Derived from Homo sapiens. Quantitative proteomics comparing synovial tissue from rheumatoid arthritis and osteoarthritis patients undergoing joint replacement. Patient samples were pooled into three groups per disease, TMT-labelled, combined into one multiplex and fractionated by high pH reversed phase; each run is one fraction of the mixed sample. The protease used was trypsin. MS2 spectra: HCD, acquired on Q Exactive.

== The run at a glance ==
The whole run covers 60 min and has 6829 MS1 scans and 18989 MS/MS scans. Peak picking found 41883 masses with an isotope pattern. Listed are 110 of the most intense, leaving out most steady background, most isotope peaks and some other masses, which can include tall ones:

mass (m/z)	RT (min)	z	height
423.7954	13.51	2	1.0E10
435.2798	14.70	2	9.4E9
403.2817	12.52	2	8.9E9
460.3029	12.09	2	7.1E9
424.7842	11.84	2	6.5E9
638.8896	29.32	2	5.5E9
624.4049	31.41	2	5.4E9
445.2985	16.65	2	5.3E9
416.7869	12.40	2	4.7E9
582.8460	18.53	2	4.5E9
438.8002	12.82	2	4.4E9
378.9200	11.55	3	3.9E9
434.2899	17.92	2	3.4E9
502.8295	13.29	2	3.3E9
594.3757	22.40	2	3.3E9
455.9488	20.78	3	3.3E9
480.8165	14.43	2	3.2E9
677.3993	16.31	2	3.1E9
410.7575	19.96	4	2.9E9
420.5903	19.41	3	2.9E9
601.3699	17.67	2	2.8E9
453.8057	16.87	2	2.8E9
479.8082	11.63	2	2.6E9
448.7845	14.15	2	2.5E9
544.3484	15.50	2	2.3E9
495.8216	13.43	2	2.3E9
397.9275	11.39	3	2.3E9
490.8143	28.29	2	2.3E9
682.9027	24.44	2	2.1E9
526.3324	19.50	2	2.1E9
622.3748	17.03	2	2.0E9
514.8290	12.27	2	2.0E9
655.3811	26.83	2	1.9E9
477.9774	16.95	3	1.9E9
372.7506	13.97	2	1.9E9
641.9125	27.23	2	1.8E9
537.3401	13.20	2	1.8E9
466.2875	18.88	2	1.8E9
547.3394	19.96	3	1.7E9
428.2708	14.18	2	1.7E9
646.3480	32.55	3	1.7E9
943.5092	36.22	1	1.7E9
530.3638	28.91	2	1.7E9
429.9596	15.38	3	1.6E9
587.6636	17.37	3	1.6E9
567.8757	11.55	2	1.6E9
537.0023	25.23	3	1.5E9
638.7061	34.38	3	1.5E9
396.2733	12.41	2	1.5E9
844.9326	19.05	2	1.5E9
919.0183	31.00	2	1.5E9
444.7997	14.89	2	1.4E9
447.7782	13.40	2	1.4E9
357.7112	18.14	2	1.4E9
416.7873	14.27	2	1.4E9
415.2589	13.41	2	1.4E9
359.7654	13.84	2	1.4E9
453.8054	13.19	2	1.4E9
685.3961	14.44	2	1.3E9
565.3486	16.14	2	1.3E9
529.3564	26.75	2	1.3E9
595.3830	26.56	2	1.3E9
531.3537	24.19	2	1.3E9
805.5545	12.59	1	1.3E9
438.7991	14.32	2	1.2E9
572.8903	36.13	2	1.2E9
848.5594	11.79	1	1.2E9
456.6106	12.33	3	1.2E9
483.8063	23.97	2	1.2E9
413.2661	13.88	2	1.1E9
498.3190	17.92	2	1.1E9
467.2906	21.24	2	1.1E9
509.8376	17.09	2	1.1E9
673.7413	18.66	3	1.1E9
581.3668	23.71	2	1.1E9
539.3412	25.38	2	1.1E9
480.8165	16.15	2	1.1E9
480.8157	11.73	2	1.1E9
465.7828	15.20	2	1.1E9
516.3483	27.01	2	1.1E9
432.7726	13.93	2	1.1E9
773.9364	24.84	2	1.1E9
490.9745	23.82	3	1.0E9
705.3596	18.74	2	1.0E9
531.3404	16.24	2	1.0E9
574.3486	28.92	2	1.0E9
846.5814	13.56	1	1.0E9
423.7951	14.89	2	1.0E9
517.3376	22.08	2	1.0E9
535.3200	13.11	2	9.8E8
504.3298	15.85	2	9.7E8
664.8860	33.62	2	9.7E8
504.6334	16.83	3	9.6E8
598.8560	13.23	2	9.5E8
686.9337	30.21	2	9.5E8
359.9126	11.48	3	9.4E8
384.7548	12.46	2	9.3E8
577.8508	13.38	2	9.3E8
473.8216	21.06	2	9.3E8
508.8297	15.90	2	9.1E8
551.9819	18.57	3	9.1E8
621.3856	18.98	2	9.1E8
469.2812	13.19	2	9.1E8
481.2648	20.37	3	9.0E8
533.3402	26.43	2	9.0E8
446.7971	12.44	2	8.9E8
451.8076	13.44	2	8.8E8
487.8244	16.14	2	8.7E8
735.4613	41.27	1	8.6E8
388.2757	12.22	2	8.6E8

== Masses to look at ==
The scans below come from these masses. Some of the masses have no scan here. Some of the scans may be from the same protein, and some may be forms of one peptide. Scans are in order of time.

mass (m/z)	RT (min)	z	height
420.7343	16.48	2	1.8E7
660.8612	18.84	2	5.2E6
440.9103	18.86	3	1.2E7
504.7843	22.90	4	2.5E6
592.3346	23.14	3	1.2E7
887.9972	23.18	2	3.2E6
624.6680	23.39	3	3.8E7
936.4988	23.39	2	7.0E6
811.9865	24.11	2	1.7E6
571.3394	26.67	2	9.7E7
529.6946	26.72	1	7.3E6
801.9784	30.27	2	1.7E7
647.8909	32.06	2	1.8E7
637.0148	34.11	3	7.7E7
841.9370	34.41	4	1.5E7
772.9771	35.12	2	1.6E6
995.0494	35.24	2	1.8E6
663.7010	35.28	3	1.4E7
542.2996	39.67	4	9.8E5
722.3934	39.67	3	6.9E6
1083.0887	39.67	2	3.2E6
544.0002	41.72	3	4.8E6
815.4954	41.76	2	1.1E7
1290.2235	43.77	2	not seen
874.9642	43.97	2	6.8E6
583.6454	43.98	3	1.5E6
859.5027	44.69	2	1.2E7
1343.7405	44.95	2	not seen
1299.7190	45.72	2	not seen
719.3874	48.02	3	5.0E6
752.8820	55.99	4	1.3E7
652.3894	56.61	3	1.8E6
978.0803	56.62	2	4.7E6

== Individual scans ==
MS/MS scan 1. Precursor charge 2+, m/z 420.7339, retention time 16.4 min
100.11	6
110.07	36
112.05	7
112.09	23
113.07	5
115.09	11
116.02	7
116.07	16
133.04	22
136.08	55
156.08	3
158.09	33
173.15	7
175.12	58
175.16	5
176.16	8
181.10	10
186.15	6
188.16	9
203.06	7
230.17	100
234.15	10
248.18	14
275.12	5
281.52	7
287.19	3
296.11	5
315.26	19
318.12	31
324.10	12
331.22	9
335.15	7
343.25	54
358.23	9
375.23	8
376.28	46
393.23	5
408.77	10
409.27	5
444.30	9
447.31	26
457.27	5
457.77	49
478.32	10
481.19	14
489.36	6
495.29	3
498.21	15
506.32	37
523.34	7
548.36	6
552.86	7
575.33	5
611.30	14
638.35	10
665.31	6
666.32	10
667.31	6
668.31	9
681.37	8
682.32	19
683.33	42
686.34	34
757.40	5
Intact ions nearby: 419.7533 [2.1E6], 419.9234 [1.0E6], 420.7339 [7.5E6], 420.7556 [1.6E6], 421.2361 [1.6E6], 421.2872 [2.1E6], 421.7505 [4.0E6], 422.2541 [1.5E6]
Peptide matches: none found

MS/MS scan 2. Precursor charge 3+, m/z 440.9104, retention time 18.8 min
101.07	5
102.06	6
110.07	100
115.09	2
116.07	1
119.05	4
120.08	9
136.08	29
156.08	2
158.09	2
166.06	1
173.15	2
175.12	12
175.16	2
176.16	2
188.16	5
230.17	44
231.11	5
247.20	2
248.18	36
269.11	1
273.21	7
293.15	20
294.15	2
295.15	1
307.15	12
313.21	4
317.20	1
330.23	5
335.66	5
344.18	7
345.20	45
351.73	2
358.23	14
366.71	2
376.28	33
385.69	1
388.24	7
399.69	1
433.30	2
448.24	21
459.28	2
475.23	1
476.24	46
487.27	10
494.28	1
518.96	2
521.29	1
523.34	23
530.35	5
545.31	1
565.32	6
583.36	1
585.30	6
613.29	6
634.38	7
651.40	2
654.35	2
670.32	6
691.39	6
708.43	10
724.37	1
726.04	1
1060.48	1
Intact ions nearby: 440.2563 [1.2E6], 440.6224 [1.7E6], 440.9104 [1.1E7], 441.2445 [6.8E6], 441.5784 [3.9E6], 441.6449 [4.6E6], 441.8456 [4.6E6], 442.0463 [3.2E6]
Peptide matches:
  [+229.1629]-DMHGQFK[+229.1629] (confidence 99%)
Matched peaks:
  101.07 immonium Q
  110.07 immonium H
  120.08 immonium F
  230.17 whole tag
  269.11 int MH
  307.15 b3++
  317.20 a1
  335.66 b4++
  345.20 b1
  376.28 y1
  399.69 b5++
  448.24 a2
  476.24 b2
  523.34 y2
  585.30 a3
  613.29 b3
  634.38 y3-NH3
  651.40 y3
  670.32 b4
  691.39 y4-NH3
  708.43 y4

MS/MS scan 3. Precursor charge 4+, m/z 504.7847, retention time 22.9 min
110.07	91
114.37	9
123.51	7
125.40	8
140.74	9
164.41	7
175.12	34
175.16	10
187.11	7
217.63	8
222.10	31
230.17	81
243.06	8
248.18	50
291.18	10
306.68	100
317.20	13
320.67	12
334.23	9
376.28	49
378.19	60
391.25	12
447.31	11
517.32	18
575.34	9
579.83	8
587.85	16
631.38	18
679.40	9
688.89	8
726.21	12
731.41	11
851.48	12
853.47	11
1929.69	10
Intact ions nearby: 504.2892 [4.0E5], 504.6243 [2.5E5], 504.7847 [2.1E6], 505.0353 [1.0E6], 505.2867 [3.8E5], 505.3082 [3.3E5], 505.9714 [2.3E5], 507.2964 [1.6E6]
Peptide matches:
  [+229.1629]-SWHDIDK[+229.1629]DNAK[+229.1629] (confidence 99%)
Matched peaks:
  110.07 immonium H
  230.17 whole tag
  317.20 b1
  320.67 b3++
  376.28 y1
  378.19 b4++
  447.31 y2
  517.32 y5++
  631.38 y7++
  688.89 y8++

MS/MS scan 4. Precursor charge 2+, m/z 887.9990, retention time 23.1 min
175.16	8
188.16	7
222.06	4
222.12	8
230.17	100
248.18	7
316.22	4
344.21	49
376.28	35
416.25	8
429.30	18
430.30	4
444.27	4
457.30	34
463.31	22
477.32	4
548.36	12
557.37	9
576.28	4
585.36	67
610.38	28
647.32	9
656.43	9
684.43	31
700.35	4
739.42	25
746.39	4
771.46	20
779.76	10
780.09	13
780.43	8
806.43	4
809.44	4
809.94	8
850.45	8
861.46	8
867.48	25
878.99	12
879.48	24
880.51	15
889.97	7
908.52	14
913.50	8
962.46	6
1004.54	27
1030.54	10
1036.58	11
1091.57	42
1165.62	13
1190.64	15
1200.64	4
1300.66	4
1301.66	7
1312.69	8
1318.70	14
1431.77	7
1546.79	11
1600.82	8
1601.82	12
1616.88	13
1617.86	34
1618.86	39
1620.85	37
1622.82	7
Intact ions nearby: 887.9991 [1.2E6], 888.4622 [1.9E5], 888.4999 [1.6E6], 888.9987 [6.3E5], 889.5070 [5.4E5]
Peptide matches:
  [+229.1629]-NIQVSHQEFSK[+229.1629] (confidence 99%)
Matched peaks:
  230.17 whole tag
  316.22 a1
  344.21 b1
  376.28 y1
  429.30 a2
  457.30 b2
  463.31 y2
  557.37 a3
  585.36 b3
  610.38 y3
  656.43 a4
  684.43 b4
  739.42 y4
  771.46 b5
  850.45 y5-NH3
  867.48 y5
  878.99 precursor-H2O++
  879.48 precursor-NH3++
  908.52 b6
  1004.54 y6
  1036.58 b7
  1091.57 y7
  1165.62 b8
  1190.64 y8
  1312.69 b9
  1318.70 y9
  1431.77 y10

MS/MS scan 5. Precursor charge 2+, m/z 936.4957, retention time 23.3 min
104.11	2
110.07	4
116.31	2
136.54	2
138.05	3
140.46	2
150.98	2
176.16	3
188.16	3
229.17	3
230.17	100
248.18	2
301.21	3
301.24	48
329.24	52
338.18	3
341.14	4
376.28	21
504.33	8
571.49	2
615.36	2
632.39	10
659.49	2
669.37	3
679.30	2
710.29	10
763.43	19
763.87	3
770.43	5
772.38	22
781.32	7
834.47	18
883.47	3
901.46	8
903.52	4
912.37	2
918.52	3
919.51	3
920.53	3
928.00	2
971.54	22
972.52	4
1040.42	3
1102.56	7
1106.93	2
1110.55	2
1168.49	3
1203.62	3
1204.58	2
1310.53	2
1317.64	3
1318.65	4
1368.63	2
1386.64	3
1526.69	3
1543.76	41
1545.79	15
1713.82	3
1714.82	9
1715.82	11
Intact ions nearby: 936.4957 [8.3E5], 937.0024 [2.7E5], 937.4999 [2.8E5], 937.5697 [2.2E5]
Peptide matches:
  [+229.1629]-VPENTMHAMQQK[+229.1629] (confidence 99%)
Matched peaks:
  110.07 immonium H
  230.17 whole tag
  301.24 a1
  329.24 b1
  341.14 int PEN
  376.28 y1
  504.33 y2
  615.36 y3-NH3
  632.39 y3
  669.37 b4
  710.29 int PENTMH
  763.43 y4
  763.87 y11-NH3++
  770.43 b5
  772.38 y11++
  834.47 y5
  883.47 b6-H2O
  901.46 b6
  928.00 precursor-NH3++
  971.54 y6
  1102.56 y7
  1203.62 y8
  1317.64 y9
  1318.65 y9 isotope
  1368.63 b10
  1543.76 y11

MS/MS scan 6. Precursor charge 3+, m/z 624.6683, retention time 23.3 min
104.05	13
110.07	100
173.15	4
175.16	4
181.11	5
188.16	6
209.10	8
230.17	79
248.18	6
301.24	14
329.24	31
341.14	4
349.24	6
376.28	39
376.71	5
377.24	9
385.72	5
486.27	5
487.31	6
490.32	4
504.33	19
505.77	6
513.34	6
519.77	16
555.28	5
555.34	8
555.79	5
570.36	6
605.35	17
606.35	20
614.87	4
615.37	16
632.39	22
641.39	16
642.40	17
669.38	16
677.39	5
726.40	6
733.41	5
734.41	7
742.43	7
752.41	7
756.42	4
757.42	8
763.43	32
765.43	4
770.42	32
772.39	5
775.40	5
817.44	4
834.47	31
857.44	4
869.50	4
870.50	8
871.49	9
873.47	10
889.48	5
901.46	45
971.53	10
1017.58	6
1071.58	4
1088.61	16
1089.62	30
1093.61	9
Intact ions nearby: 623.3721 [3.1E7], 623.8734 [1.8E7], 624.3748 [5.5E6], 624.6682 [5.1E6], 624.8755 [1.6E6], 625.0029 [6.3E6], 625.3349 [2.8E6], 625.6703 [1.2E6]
Same neutral mass as scan 5, at another charge and at about the same time. Recurring here: scan 5's b5, b6, y1, y2, y3, y4, y5 and y6.
Peptide matches:
  [+229.1629]-VPENTMHAMQQK[+229.1629] (confidence 99%)
Matched peaks:
  104.05 immonium M
  110.07 immonium H
  181.11 int HA-CO
  209.10 int HA
  230.17 whole tag
  301.24 a1
  329.24 b1
  341.14 int PEN
  376.28 y1
  486.27 y6++
  487.31 y2-NH3
  504.33 y2
  519.77 b7++
  555.34 b3
  615.37 y3-NH3
  632.39 y3
  669.38 b4
  742.43 a5
  752.41 b5-H2O
  763.43 y4
  770.42 b5
  817.44 y5-NH3
  834.47 y5
  873.47 a6
  901.46 b6
  971.53 y6
Probably mixed in: [+229.1629]-FLDAGHK[+229.1629], charge 2, m/z 623.37; its peaks: b2 490.32, y2 513.34, y3 570.36, b3 605.35, y4 641.39, b5 733.41, y5 756.42

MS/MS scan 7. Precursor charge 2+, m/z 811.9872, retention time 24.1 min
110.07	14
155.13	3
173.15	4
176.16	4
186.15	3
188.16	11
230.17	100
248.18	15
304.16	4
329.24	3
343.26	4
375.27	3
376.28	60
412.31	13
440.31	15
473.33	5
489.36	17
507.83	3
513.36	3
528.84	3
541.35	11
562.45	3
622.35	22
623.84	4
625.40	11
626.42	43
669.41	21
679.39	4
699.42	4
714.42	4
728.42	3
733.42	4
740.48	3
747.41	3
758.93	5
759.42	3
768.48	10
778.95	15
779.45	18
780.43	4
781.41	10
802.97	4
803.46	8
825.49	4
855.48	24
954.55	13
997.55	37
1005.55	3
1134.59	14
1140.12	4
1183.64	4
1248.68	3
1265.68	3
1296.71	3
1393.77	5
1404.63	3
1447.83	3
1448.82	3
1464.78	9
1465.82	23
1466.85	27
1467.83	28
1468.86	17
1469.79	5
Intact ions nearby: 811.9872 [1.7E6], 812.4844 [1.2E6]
Peptide matches:
  [+229.1629]-PLTQVGGDHIK[+229.1629] (confidence 99%)
Matched peaks:
  110.07 immonium H
  230.17 whole tag
  376.28 y1
  412.31 a2
  440.31 b2
  489.36 y2
  513.36 a3
  541.35 b3
  626.42 y3
  669.41 b4
  740.48 a5
  768.48 b5
  802.97 precursor-H2O++
  803.46 precursor-NH3++
  825.49 b6
  855.48 y6
  954.55 y7
  997.55 b8
  1134.59 b9
  1183.64 y9

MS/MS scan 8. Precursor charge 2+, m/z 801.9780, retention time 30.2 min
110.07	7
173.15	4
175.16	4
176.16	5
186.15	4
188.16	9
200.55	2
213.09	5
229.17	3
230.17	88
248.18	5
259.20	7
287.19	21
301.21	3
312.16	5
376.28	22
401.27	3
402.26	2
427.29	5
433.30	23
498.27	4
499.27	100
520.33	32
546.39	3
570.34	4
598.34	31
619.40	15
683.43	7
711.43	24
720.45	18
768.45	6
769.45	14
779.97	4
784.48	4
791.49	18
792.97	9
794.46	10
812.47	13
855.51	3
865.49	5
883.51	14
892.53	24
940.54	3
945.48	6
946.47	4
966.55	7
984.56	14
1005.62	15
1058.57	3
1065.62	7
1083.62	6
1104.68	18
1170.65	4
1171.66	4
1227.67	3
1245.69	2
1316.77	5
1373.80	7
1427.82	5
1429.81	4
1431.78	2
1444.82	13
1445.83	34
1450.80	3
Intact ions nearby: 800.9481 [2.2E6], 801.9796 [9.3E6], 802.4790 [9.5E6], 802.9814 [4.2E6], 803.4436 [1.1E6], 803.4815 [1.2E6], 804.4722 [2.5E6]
Peptide matches:
  [+229.1629]-GPDVLTATVSGK[+229.1629] (confidence 99%)
Matched peaks:
  213.09 int PD
  230.17 whole tag
  259.20 a1
  287.19 b1
  312.16 int PDV
  376.28 y1
  433.30 y2
  499.27 b3
  520.33 y3
  570.34 a4
  598.34 b4
  619.40 y4
  683.43 a5
  711.43 b5
  720.45 y5
  784.48 a6
  791.49 y6
  792.97 precursor-H2O++
  794.46 b6-H2O
  812.47 b6
  855.51 a7
  865.49 b7-H2O
  883.51 b7
  892.53 y7
  966.55 b8-H2O
  984.56 b8
  1005.62 y8
  1065.62 b9-H2O
  1083.62 b9
  1104.68 y9
  1170.65 b10
  1171.66 b10 isotope
  1316.77 y11

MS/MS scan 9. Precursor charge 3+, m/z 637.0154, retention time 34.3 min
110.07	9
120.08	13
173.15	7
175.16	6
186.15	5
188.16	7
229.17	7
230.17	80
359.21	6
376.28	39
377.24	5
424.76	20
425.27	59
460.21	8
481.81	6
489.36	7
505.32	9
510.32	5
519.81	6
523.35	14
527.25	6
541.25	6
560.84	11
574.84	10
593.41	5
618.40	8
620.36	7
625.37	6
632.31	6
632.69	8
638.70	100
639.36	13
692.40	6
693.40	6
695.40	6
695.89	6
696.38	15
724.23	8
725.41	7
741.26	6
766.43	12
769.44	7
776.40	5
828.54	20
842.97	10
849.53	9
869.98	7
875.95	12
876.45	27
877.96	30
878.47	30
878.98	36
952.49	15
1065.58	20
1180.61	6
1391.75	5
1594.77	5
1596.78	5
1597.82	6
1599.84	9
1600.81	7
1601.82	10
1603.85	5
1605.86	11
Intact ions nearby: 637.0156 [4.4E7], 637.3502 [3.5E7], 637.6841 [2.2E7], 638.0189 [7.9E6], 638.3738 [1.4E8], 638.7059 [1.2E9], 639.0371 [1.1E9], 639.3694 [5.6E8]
Peptide matches: no peptide assigned

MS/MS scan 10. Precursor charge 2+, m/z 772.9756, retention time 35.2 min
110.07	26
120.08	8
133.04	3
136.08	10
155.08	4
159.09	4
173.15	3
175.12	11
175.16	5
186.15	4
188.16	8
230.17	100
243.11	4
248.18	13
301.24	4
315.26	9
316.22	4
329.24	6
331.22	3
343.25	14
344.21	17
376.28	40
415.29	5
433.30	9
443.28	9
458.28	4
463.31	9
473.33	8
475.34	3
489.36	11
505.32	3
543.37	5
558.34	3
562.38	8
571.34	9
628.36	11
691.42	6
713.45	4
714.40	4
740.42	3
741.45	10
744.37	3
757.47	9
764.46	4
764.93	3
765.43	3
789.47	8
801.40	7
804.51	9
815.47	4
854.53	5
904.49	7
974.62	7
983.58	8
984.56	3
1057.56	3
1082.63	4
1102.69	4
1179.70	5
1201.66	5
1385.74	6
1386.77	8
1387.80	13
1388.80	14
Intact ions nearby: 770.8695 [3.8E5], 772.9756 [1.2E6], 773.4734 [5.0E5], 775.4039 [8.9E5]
Peptide matches:
  [+229.1629]-NVQGILEVSK[+229.1629] (confidence 99%)
Matched peaks:
  230.17 whole tag
  316.22 a1
  344.21 b1
  376.28 y1
  415.29 a2
  443.28 b2
  463.31 y2
  562.38 y3
  571.34 b3
  628.36 b4
  691.42 y4
  741.45 b5
  764.46 precursor-NH3++
  804.51 y5
  854.53 b6
  974.62 y7
  983.58 b7
  1082.63 b8

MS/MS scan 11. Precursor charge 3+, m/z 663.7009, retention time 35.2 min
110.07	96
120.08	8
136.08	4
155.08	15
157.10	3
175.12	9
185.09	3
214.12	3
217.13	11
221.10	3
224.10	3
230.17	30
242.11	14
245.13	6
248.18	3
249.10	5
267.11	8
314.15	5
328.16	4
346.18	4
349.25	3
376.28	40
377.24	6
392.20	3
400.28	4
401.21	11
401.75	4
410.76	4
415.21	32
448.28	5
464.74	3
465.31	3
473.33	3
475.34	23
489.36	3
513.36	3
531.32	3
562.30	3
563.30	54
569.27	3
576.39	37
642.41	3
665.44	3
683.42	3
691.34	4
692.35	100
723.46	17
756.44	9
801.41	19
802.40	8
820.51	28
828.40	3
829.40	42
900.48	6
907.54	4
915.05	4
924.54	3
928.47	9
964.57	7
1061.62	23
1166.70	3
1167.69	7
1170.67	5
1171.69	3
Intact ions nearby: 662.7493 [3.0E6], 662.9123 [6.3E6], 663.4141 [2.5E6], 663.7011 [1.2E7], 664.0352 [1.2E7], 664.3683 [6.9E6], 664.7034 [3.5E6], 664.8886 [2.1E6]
Peptide matches:
  [+229.1629]-FADEHVPGSPFTVK[+229.1629] (confidence 99%)
Matched peaks:
  110.07 immonium H
  120.08 immonium F
  155.08 int PG
  157.10 int SP-CO
  185.09 int SP
  217.13 int PF-CO
  224.10 int PGS-H2O
  230.17 whole tag
  242.11 int PGS
  245.13 int PF
  249.10 int EH-H2O
  267.11 int EH
  328.16 int PFT-H2O
  346.18 int PFT
  349.25 a1
  376.28 y1
  377.24 b1
  401.75 y5-H2O++
  410.76 y5++
  415.21 b5++
  448.28 b2
  464.74 b6++
  475.34 y2
  531.32 y8++
  563.30 b3
  576.39 y3
  692.35 b4
  723.46 y4
  801.41 a5
  820.51 y5
  829.40 b5
  900.48 a6
  907.54 y6
  928.47 b6
  964.57 y7
  1061.62 y8

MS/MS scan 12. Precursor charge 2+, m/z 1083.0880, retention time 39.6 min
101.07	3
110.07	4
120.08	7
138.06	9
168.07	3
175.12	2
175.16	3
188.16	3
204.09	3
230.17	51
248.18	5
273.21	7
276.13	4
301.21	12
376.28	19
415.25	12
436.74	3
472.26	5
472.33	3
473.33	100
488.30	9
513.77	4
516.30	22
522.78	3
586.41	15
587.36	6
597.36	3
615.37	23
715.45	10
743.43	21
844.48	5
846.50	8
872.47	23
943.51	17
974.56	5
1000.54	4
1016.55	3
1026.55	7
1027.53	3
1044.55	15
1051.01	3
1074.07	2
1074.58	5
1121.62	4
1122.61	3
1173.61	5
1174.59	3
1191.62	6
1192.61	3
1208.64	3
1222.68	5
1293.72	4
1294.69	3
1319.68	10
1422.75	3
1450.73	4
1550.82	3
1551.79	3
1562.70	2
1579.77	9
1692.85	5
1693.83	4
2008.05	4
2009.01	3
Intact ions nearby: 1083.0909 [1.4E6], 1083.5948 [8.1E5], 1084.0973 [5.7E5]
Peptide matches:
  [+229.1629]-ANTVQEATFQMELPK[+229.1629] (confidence 99%)
Matched peaks:
  101.07 immonium Q
  120.08 immonium F
  230.17 whole tag
  273.21 a1
  276.13 int FQ
  301.21 b1
  376.28 y1
  415.25 b2
  473.33 y2
  488.30 a3
  516.30 b3
  586.41 y3
  597.36 b4-H2O
  615.37 b4
  715.45 y4
  743.43 b5
  844.48 a6
  846.50 y5
  872.47 b6
  943.51 b7
  974.56 y6
  1026.55 b8-H2O
  1027.53 b8-NH3
  1044.55 b8
  1074.58 precursor-NH3++
  1121.62 y7
  1173.61 b9-H2O
  1174.59 b9-NH3
  1191.62 b9
  1222.68 y8
  1293.72 y9
  1319.68 b10
  1422.75 y10
  1450.73 b11
  1550.82 y11
  1579.77 b12
  1692.85 b13

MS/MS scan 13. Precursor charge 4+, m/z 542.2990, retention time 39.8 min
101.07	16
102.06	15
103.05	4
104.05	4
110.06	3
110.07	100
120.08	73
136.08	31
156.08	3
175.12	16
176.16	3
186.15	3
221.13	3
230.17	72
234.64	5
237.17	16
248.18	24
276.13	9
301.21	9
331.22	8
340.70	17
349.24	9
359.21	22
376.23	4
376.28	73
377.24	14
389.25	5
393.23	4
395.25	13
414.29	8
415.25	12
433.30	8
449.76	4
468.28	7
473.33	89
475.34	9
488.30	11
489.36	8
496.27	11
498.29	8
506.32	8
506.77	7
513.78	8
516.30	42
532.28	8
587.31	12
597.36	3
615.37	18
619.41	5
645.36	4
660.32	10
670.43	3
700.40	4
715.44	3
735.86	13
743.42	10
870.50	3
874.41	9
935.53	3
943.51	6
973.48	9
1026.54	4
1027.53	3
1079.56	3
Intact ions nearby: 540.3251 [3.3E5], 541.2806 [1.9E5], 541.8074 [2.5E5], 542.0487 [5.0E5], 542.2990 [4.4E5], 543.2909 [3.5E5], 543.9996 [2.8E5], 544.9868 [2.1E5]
Peptide matches:
  [+229.1629]-ANTVQEATFQMELPK[+229.1629] at M+1 (confidence 99%)
Matched peaks:
  101.07 immonium Q
  102.06 immonium E
  104.05 immonium M
  120.08 immonium F
  230.17 whole tag
  237.17 y2++
  276.13 int FQ
  301.21 b1
  376.28 y1
  415.25 b2
  473.33 y2
  488.30 a3
  498.29 b3-H2O
  516.30 b3
  597.36 b4-H2O
  615.37 b4
  743.42 b5
  943.51 b7
  1026.54 b8-H2O
  1027.53 b8-NH3

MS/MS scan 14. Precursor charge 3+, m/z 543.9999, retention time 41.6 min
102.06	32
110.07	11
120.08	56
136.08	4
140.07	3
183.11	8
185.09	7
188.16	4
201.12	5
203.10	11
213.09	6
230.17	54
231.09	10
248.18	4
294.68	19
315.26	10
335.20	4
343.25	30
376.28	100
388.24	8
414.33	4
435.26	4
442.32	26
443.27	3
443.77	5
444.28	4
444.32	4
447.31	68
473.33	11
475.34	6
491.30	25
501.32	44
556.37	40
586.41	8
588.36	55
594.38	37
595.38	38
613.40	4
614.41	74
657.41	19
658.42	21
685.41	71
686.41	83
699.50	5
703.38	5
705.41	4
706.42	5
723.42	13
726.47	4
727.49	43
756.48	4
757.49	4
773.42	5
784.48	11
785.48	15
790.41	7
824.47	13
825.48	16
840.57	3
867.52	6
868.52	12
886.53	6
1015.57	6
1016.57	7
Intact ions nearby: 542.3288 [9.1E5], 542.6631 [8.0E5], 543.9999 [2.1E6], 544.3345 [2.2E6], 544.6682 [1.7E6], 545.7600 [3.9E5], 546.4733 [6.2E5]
Peptide matches:
  [+229.1629]-TGLLLLSDPDK[+229.1629] (confidence 99%)
Matched peaks:
  230.17 whole tag
  294.68 y3++
  376.28 y1
  388.24 b2
  473.33 a3
  491.30 y2
  501.32 b3
  586.41 a4
  588.36 y3
  614.41 b4
  699.50 a5
  703.38 y4
  727.49 b5
  790.41 y5
  840.57 b6
  1016.57 y7

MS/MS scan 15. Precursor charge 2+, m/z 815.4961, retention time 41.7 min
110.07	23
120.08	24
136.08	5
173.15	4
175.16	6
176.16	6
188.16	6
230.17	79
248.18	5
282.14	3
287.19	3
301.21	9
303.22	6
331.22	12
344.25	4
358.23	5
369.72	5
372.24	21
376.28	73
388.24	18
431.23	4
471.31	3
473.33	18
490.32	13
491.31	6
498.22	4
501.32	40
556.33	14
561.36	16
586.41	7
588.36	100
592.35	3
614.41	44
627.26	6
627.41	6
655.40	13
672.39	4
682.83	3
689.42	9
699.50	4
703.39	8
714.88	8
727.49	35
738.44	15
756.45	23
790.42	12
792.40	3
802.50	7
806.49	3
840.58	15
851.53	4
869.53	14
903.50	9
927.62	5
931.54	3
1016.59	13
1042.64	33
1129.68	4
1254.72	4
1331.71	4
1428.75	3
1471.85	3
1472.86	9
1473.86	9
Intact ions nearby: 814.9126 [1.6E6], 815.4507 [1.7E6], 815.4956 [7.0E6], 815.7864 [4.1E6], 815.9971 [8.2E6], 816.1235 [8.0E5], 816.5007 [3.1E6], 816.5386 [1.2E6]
The same neutral mass as scan 14, at another charge and at about the same time. Shared peaks include scan 14's b5, b6, y1, y2, y3, y4, y5 and y7.
Peptide matches:
  [+229.1629]-TGLLLLSDPDK[+229.1629] (confidence 99%)
Matched peaks:
  230.17 whole tag
  303.22 a1
  331.22 b1
  376.28 y1
  388.24 b2
  473.33 a3
  491.31 y2
  501.32 b3
  556.33 y8-H2O++
  586.41 a4
  588.36 y3
  614.41 b4
  699.50 a5
  703.39 y4
  727.49 b5
  790.42 y5
  806.49 precursor-H2O++
  840.58 b6
  903.50 y6
  927.62 b7
  1016.59 y7
  1042.64 b8
  1129.68 y8
  1254.72 b10

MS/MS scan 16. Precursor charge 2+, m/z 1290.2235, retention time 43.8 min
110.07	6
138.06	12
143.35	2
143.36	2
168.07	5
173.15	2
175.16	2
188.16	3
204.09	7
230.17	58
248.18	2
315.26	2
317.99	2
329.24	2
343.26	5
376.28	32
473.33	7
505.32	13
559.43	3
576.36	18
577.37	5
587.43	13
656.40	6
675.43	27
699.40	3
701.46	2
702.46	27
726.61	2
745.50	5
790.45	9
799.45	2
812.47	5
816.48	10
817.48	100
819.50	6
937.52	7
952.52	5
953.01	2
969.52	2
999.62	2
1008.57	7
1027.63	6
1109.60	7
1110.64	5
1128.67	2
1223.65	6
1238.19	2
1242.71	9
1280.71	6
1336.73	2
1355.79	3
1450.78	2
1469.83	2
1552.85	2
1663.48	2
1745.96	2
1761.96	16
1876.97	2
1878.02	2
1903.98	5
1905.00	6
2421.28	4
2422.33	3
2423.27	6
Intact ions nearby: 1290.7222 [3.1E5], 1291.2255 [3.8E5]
Peptide matches:
  [+229.1629]-K[+229.1629]DDPLTNLNTAFDVAEK[+229.1629] at M+1 (confidence 99%)
Matched peaks:
  230.17 whole tag
  376.28 y1
  505.32 y2
  559.43 a1
  576.36 y3
  587.43 b1
  675.43 y4
  702.46 b2
  790.45 y5
  817.48 b3
  937.52 y6
  952.52 b13++
  999.62 a5
  1008.57 y7
  1027.63 b5
  1109.60 y8
  1110.64 b6-H2O
  1128.67 b6
  1223.65 y9
  1242.71 b7
  1280.71 precursor-H2O++
  1336.73 y10
  1355.79 b8
  1450.78 y11
  1469.83 b9
  1552.85 b10-H2O
  1761.96 y14
  1876.97 y15

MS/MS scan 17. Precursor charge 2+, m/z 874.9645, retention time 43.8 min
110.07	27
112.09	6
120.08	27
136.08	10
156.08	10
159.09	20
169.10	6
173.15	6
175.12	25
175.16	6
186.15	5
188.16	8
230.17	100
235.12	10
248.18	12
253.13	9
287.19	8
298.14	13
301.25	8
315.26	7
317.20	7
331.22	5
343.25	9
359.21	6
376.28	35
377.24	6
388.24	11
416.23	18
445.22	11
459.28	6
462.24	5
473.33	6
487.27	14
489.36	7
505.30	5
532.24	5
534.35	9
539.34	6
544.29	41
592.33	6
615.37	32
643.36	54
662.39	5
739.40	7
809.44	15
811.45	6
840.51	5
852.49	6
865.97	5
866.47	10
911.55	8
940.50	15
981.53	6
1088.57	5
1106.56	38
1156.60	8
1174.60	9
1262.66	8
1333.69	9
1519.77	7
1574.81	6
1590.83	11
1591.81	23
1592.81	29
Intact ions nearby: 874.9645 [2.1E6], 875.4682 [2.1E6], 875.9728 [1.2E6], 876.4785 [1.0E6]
Peptide matches:
  [+229.1629]-GEAGVPAEFSIWTR (confidence 99%)
Matched peaks:
  112.09 immonium R-NH3
  120.08 immonium F
  159.09 immonium W
  169.10 int PA
  175.12 y1
  230.17 whole tag
  287.19 b1
  298.14 int PAE
  388.24 a2
  416.23 b2
  445.22 y3-NH3
  459.28 a3
  462.24 y3
  487.27 b3
  532.24 int PAEFS
  544.29 b4
  615.37 a5
  643.36 b5
  809.44 y6
  811.45 b7
  865.97 precursor-H2O++
  866.47 precursor-H2O++ isotope
  940.50 b8
  1088.57 y9-H2O
  1106.56 y9
  1156.60 b10-H2O
  1174.60 b10
  1262.66 y11
  1333.69 y12
  1574.81 b13

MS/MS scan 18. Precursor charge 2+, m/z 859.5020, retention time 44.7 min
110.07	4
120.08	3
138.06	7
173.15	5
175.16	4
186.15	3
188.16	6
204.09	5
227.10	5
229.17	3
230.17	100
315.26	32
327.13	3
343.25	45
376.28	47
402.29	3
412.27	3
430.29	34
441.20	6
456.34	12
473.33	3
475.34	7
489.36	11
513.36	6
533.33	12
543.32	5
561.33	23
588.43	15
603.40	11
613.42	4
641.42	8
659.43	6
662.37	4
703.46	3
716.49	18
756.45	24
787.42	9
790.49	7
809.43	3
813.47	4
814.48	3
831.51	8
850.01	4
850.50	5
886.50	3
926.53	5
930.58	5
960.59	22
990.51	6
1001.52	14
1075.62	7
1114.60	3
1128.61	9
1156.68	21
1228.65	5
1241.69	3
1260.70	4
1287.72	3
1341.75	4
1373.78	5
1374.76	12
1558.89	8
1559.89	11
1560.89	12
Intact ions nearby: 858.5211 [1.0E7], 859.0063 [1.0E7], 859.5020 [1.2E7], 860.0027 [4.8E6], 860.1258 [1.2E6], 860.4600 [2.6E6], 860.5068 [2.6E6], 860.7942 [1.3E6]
Peptide matches: unassigned

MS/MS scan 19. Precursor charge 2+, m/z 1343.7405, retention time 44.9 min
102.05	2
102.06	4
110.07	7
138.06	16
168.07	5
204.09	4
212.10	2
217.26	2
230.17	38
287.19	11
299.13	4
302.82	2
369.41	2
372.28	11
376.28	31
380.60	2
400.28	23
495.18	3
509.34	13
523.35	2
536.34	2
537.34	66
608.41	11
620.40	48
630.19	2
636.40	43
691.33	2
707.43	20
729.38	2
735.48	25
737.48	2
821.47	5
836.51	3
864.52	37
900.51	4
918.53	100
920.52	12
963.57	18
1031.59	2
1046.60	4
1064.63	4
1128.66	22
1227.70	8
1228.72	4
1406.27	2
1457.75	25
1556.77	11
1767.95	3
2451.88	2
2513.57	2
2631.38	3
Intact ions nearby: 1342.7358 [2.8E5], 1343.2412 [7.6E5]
Peptide matches:
  [+229.1629]-GLHVVEVTYDDVPIPNSPFK[+229.1629] at M+2 (confidence 99%)
Matched peaks:
  102.05 immonium E
  110.07 immonium H
  212.10 int PN
  230.17 whole tag
  287.19 b1
  299.13 int PNS
  372.28 a2
  376.28 y1
  400.28 b2
  495.18 int TYDD
  509.34 a3
  523.35 y2
  537.34 b3
  608.41 a4
  620.40 y3
  636.40 b4
  707.43 y4
  729.38 b11++
  735.48 b5
  821.47 y5
  864.52 b6
  900.51 y6-H2O
  918.53 y6
  963.57 b7
  1064.63 b8
  1128.66 y8
  1227.70 b9
  1457.75 b11

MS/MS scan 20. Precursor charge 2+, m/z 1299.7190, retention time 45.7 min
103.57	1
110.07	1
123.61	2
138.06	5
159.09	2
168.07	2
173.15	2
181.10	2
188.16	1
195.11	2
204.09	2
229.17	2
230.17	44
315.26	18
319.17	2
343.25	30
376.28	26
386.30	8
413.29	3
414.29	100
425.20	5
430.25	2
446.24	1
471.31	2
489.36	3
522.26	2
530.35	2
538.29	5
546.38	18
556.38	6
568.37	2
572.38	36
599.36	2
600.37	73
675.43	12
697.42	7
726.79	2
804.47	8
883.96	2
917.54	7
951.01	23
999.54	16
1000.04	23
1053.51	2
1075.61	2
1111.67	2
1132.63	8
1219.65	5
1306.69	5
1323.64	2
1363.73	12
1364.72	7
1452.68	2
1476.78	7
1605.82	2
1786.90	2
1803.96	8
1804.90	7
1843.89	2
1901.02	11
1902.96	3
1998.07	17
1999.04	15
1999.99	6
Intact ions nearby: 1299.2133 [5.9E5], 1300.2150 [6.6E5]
Peptide matches: no confident match

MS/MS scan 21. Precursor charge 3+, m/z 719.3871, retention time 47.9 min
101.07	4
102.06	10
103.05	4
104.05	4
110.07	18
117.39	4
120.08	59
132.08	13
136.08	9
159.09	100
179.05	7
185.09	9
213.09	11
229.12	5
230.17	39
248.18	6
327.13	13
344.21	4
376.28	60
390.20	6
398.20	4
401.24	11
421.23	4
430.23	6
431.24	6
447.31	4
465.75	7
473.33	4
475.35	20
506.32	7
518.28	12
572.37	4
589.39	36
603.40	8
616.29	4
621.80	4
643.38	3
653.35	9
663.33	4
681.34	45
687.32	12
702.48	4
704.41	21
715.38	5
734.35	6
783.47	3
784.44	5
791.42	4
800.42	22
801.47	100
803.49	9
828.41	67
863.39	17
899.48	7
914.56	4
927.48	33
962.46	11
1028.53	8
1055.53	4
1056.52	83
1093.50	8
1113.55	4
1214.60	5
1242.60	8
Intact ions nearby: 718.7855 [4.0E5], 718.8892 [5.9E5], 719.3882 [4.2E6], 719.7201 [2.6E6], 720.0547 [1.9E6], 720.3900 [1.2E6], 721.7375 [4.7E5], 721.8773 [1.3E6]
Peptide matches:
  [+229.1629]-NSSYFVEWIPN[+0.9840]NVK[+229.1629] (confidence 98%)
Matched peaks:
  102.06 immonium E
  120.08 immonium F
  136.08 immonium Y
  159.09 immonium W
  185.09 int PN[+0.9840]-CO
  213.09 int PN[+0.9840]
  229.12 int VE
  230.17 whole tag
  327.13 int PN[+0.9840]N
  344.21 b1
  376.28 y1
  401.24 y5++
  431.24 b2
  475.35 y2
  518.28 b3
  589.39 y3
  653.35 a4
  663.33 b4-H2O
  681.34 b4
  704.41 y4
  784.44 y5-NH3
  800.42 a5
  801.47 y5
  828.41 b5
  899.48 a6
  914.56 y6
  927.48 b6
  1028.53 a7
  1056.52 b7
  1214.60 a8
  1242.60 b8

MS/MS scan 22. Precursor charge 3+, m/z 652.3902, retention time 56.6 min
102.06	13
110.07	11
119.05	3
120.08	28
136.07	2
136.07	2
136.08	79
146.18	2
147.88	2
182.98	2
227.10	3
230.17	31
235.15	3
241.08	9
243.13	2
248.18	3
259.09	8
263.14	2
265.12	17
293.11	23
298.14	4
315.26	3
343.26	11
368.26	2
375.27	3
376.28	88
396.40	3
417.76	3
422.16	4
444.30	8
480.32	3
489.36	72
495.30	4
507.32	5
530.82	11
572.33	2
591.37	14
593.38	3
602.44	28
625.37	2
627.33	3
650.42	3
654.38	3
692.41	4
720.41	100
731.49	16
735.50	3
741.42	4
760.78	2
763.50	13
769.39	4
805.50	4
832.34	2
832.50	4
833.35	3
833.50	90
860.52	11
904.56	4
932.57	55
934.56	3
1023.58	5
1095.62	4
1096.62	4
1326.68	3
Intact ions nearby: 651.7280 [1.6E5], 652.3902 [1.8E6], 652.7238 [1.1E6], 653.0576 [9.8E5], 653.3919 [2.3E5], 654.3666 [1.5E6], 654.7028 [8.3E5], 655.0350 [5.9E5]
Peptide matches:
  [+229.1629]-ITFELVYEELLK[+229.1629] (confidence 99%)
Matched peaks:
  102.06 immonium E
  120.08 immonium F
  136.08 immonium Y
  230.17 whole tag
  235.15 int VY-CO
  241.08 int EE-H2O
  243.13 int EL
  259.09 int EE
  263.14 int VY
  265.12 int YE-CO
  293.11 int YE
  315.26 a1
  343.26 b1
  376.28 y1
  422.16 int YEE
  444.30 b2
  489.36 y2
  591.37 b3
  602.44 y3
  720.41 b4
  731.49 y4
  805.50 a5
  833.50 b5
  932.57 b6

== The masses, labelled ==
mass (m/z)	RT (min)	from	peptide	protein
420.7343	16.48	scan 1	no label	-
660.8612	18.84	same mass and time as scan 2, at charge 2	[+229.1629]-DMHGQFK[+229.1629]	SEC23A
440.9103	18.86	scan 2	[+229.1629]-DMHGQFK[+229.1629]	SEC23A
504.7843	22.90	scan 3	[+229.1629]-SWHDIDK[+229.1629]DNAK[+229.1629]	SEC23A
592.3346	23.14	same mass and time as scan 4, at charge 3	[+229.1629]-NIQVSHQEFSK[+229.1629]	PDCD6IP
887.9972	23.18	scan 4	[+229.1629]-NIQVSHQEFSK[+229.1629]	PDCD6IP
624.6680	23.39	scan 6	[+229.1629]-VPENTMHAMQQK[+229.1629]	ACTN1
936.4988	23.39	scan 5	[+229.1629]-VPENTMHAMQQK[+229.1629]	ACTN1
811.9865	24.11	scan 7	[+229.1629]-PLTQVGGDHIK[+229.1629]	FLNB
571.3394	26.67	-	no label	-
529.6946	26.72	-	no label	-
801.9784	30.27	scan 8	[+229.1629]-GPDVLTATVSGK[+229.1629]	ITIH4
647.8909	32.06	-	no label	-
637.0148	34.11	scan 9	no label	-
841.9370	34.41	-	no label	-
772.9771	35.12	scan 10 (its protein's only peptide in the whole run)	[+229.1629]-NVQGILEVSK[+229.1629]	NAXD (rests on one peptide)
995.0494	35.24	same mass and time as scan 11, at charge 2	[+229.1629]-FADEHVPGSPFTVK[+229.1629]	FLNB
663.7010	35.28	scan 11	[+229.1629]-FADEHVPGSPFTVK[+229.1629]	FLNB
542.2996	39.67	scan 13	[+229.1629]-ANTVQEATFQMELPK[+229.1629] at M+1	ITIH4
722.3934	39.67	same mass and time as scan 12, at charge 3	[+229.1629]-ANTVQEATFQMELPK[+229.1629]	ITIH4
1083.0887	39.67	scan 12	[+229.1629]-ANTVQEATFQMELPK[+229.1629]	ITIH4
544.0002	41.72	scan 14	[+229.1629]-TGLLLLSDPDK[+229.1629]	ITIH4
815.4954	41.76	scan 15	[+229.1629]-TGLLLLSDPDK[+229.1629]	ITIH4
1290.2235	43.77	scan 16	[+229.1629]-K[+229.1629]DDPLTNLNTAFDVAEK[+229.1629] at M+1	ACTN1
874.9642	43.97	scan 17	[+229.1629]-GEAGVPAEFSIWTR	FLNB
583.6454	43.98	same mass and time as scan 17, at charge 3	[+229.1629]-GEAGVPAEFSIWTR	FLNB
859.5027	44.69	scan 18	no label	-
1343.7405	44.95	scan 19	[+229.1629]-GLHVVEVTYDDVPIPNSPFK[+229.1629] at M+2	FLNB
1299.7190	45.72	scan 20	no label	-
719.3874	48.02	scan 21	[+229.1629]-NSSYFVEWIPN[+0.9840]NVK[+229.1629]	TUBB (or a close relative)
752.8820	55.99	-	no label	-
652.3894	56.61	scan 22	[+229.1629]-ITFELVYEELLK[+229.1629]	ITIH4
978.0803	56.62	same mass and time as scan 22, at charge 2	[+229.1629]-ITFELVYEELLK[+229.1629]	ITIH4

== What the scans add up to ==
- Scans 2 and 3: 2 peptides of Protein transport protein Sec23A (SEC23A, Q15436). These scans cover residues 312-322 and 393-399 of its 765 residues.
- Scans 5, 6 and 16: 2 peptides of Alpha-actinin-1 (ACTN1, P12814). These scans cover residues 198-214 and 301-312 of its 892 residues.
- Scans 7, 11, 17 and 19: 4 peptides of Filamin-B (FLNB, O75369). These scans cover residues 1257-1267, 1300-1319, 2075-2088 and 2206-2219 of its 2602 residues.
- Scans 8, 12, 13, 14, 15 and 22: 4 peptides of Inter-alpha-trypsin inhibitor heavy chain H4 (ITIH4, Q14624). These scans cover residues 61-75, 140-151, 501-512 and 832-842 of its 930 residues.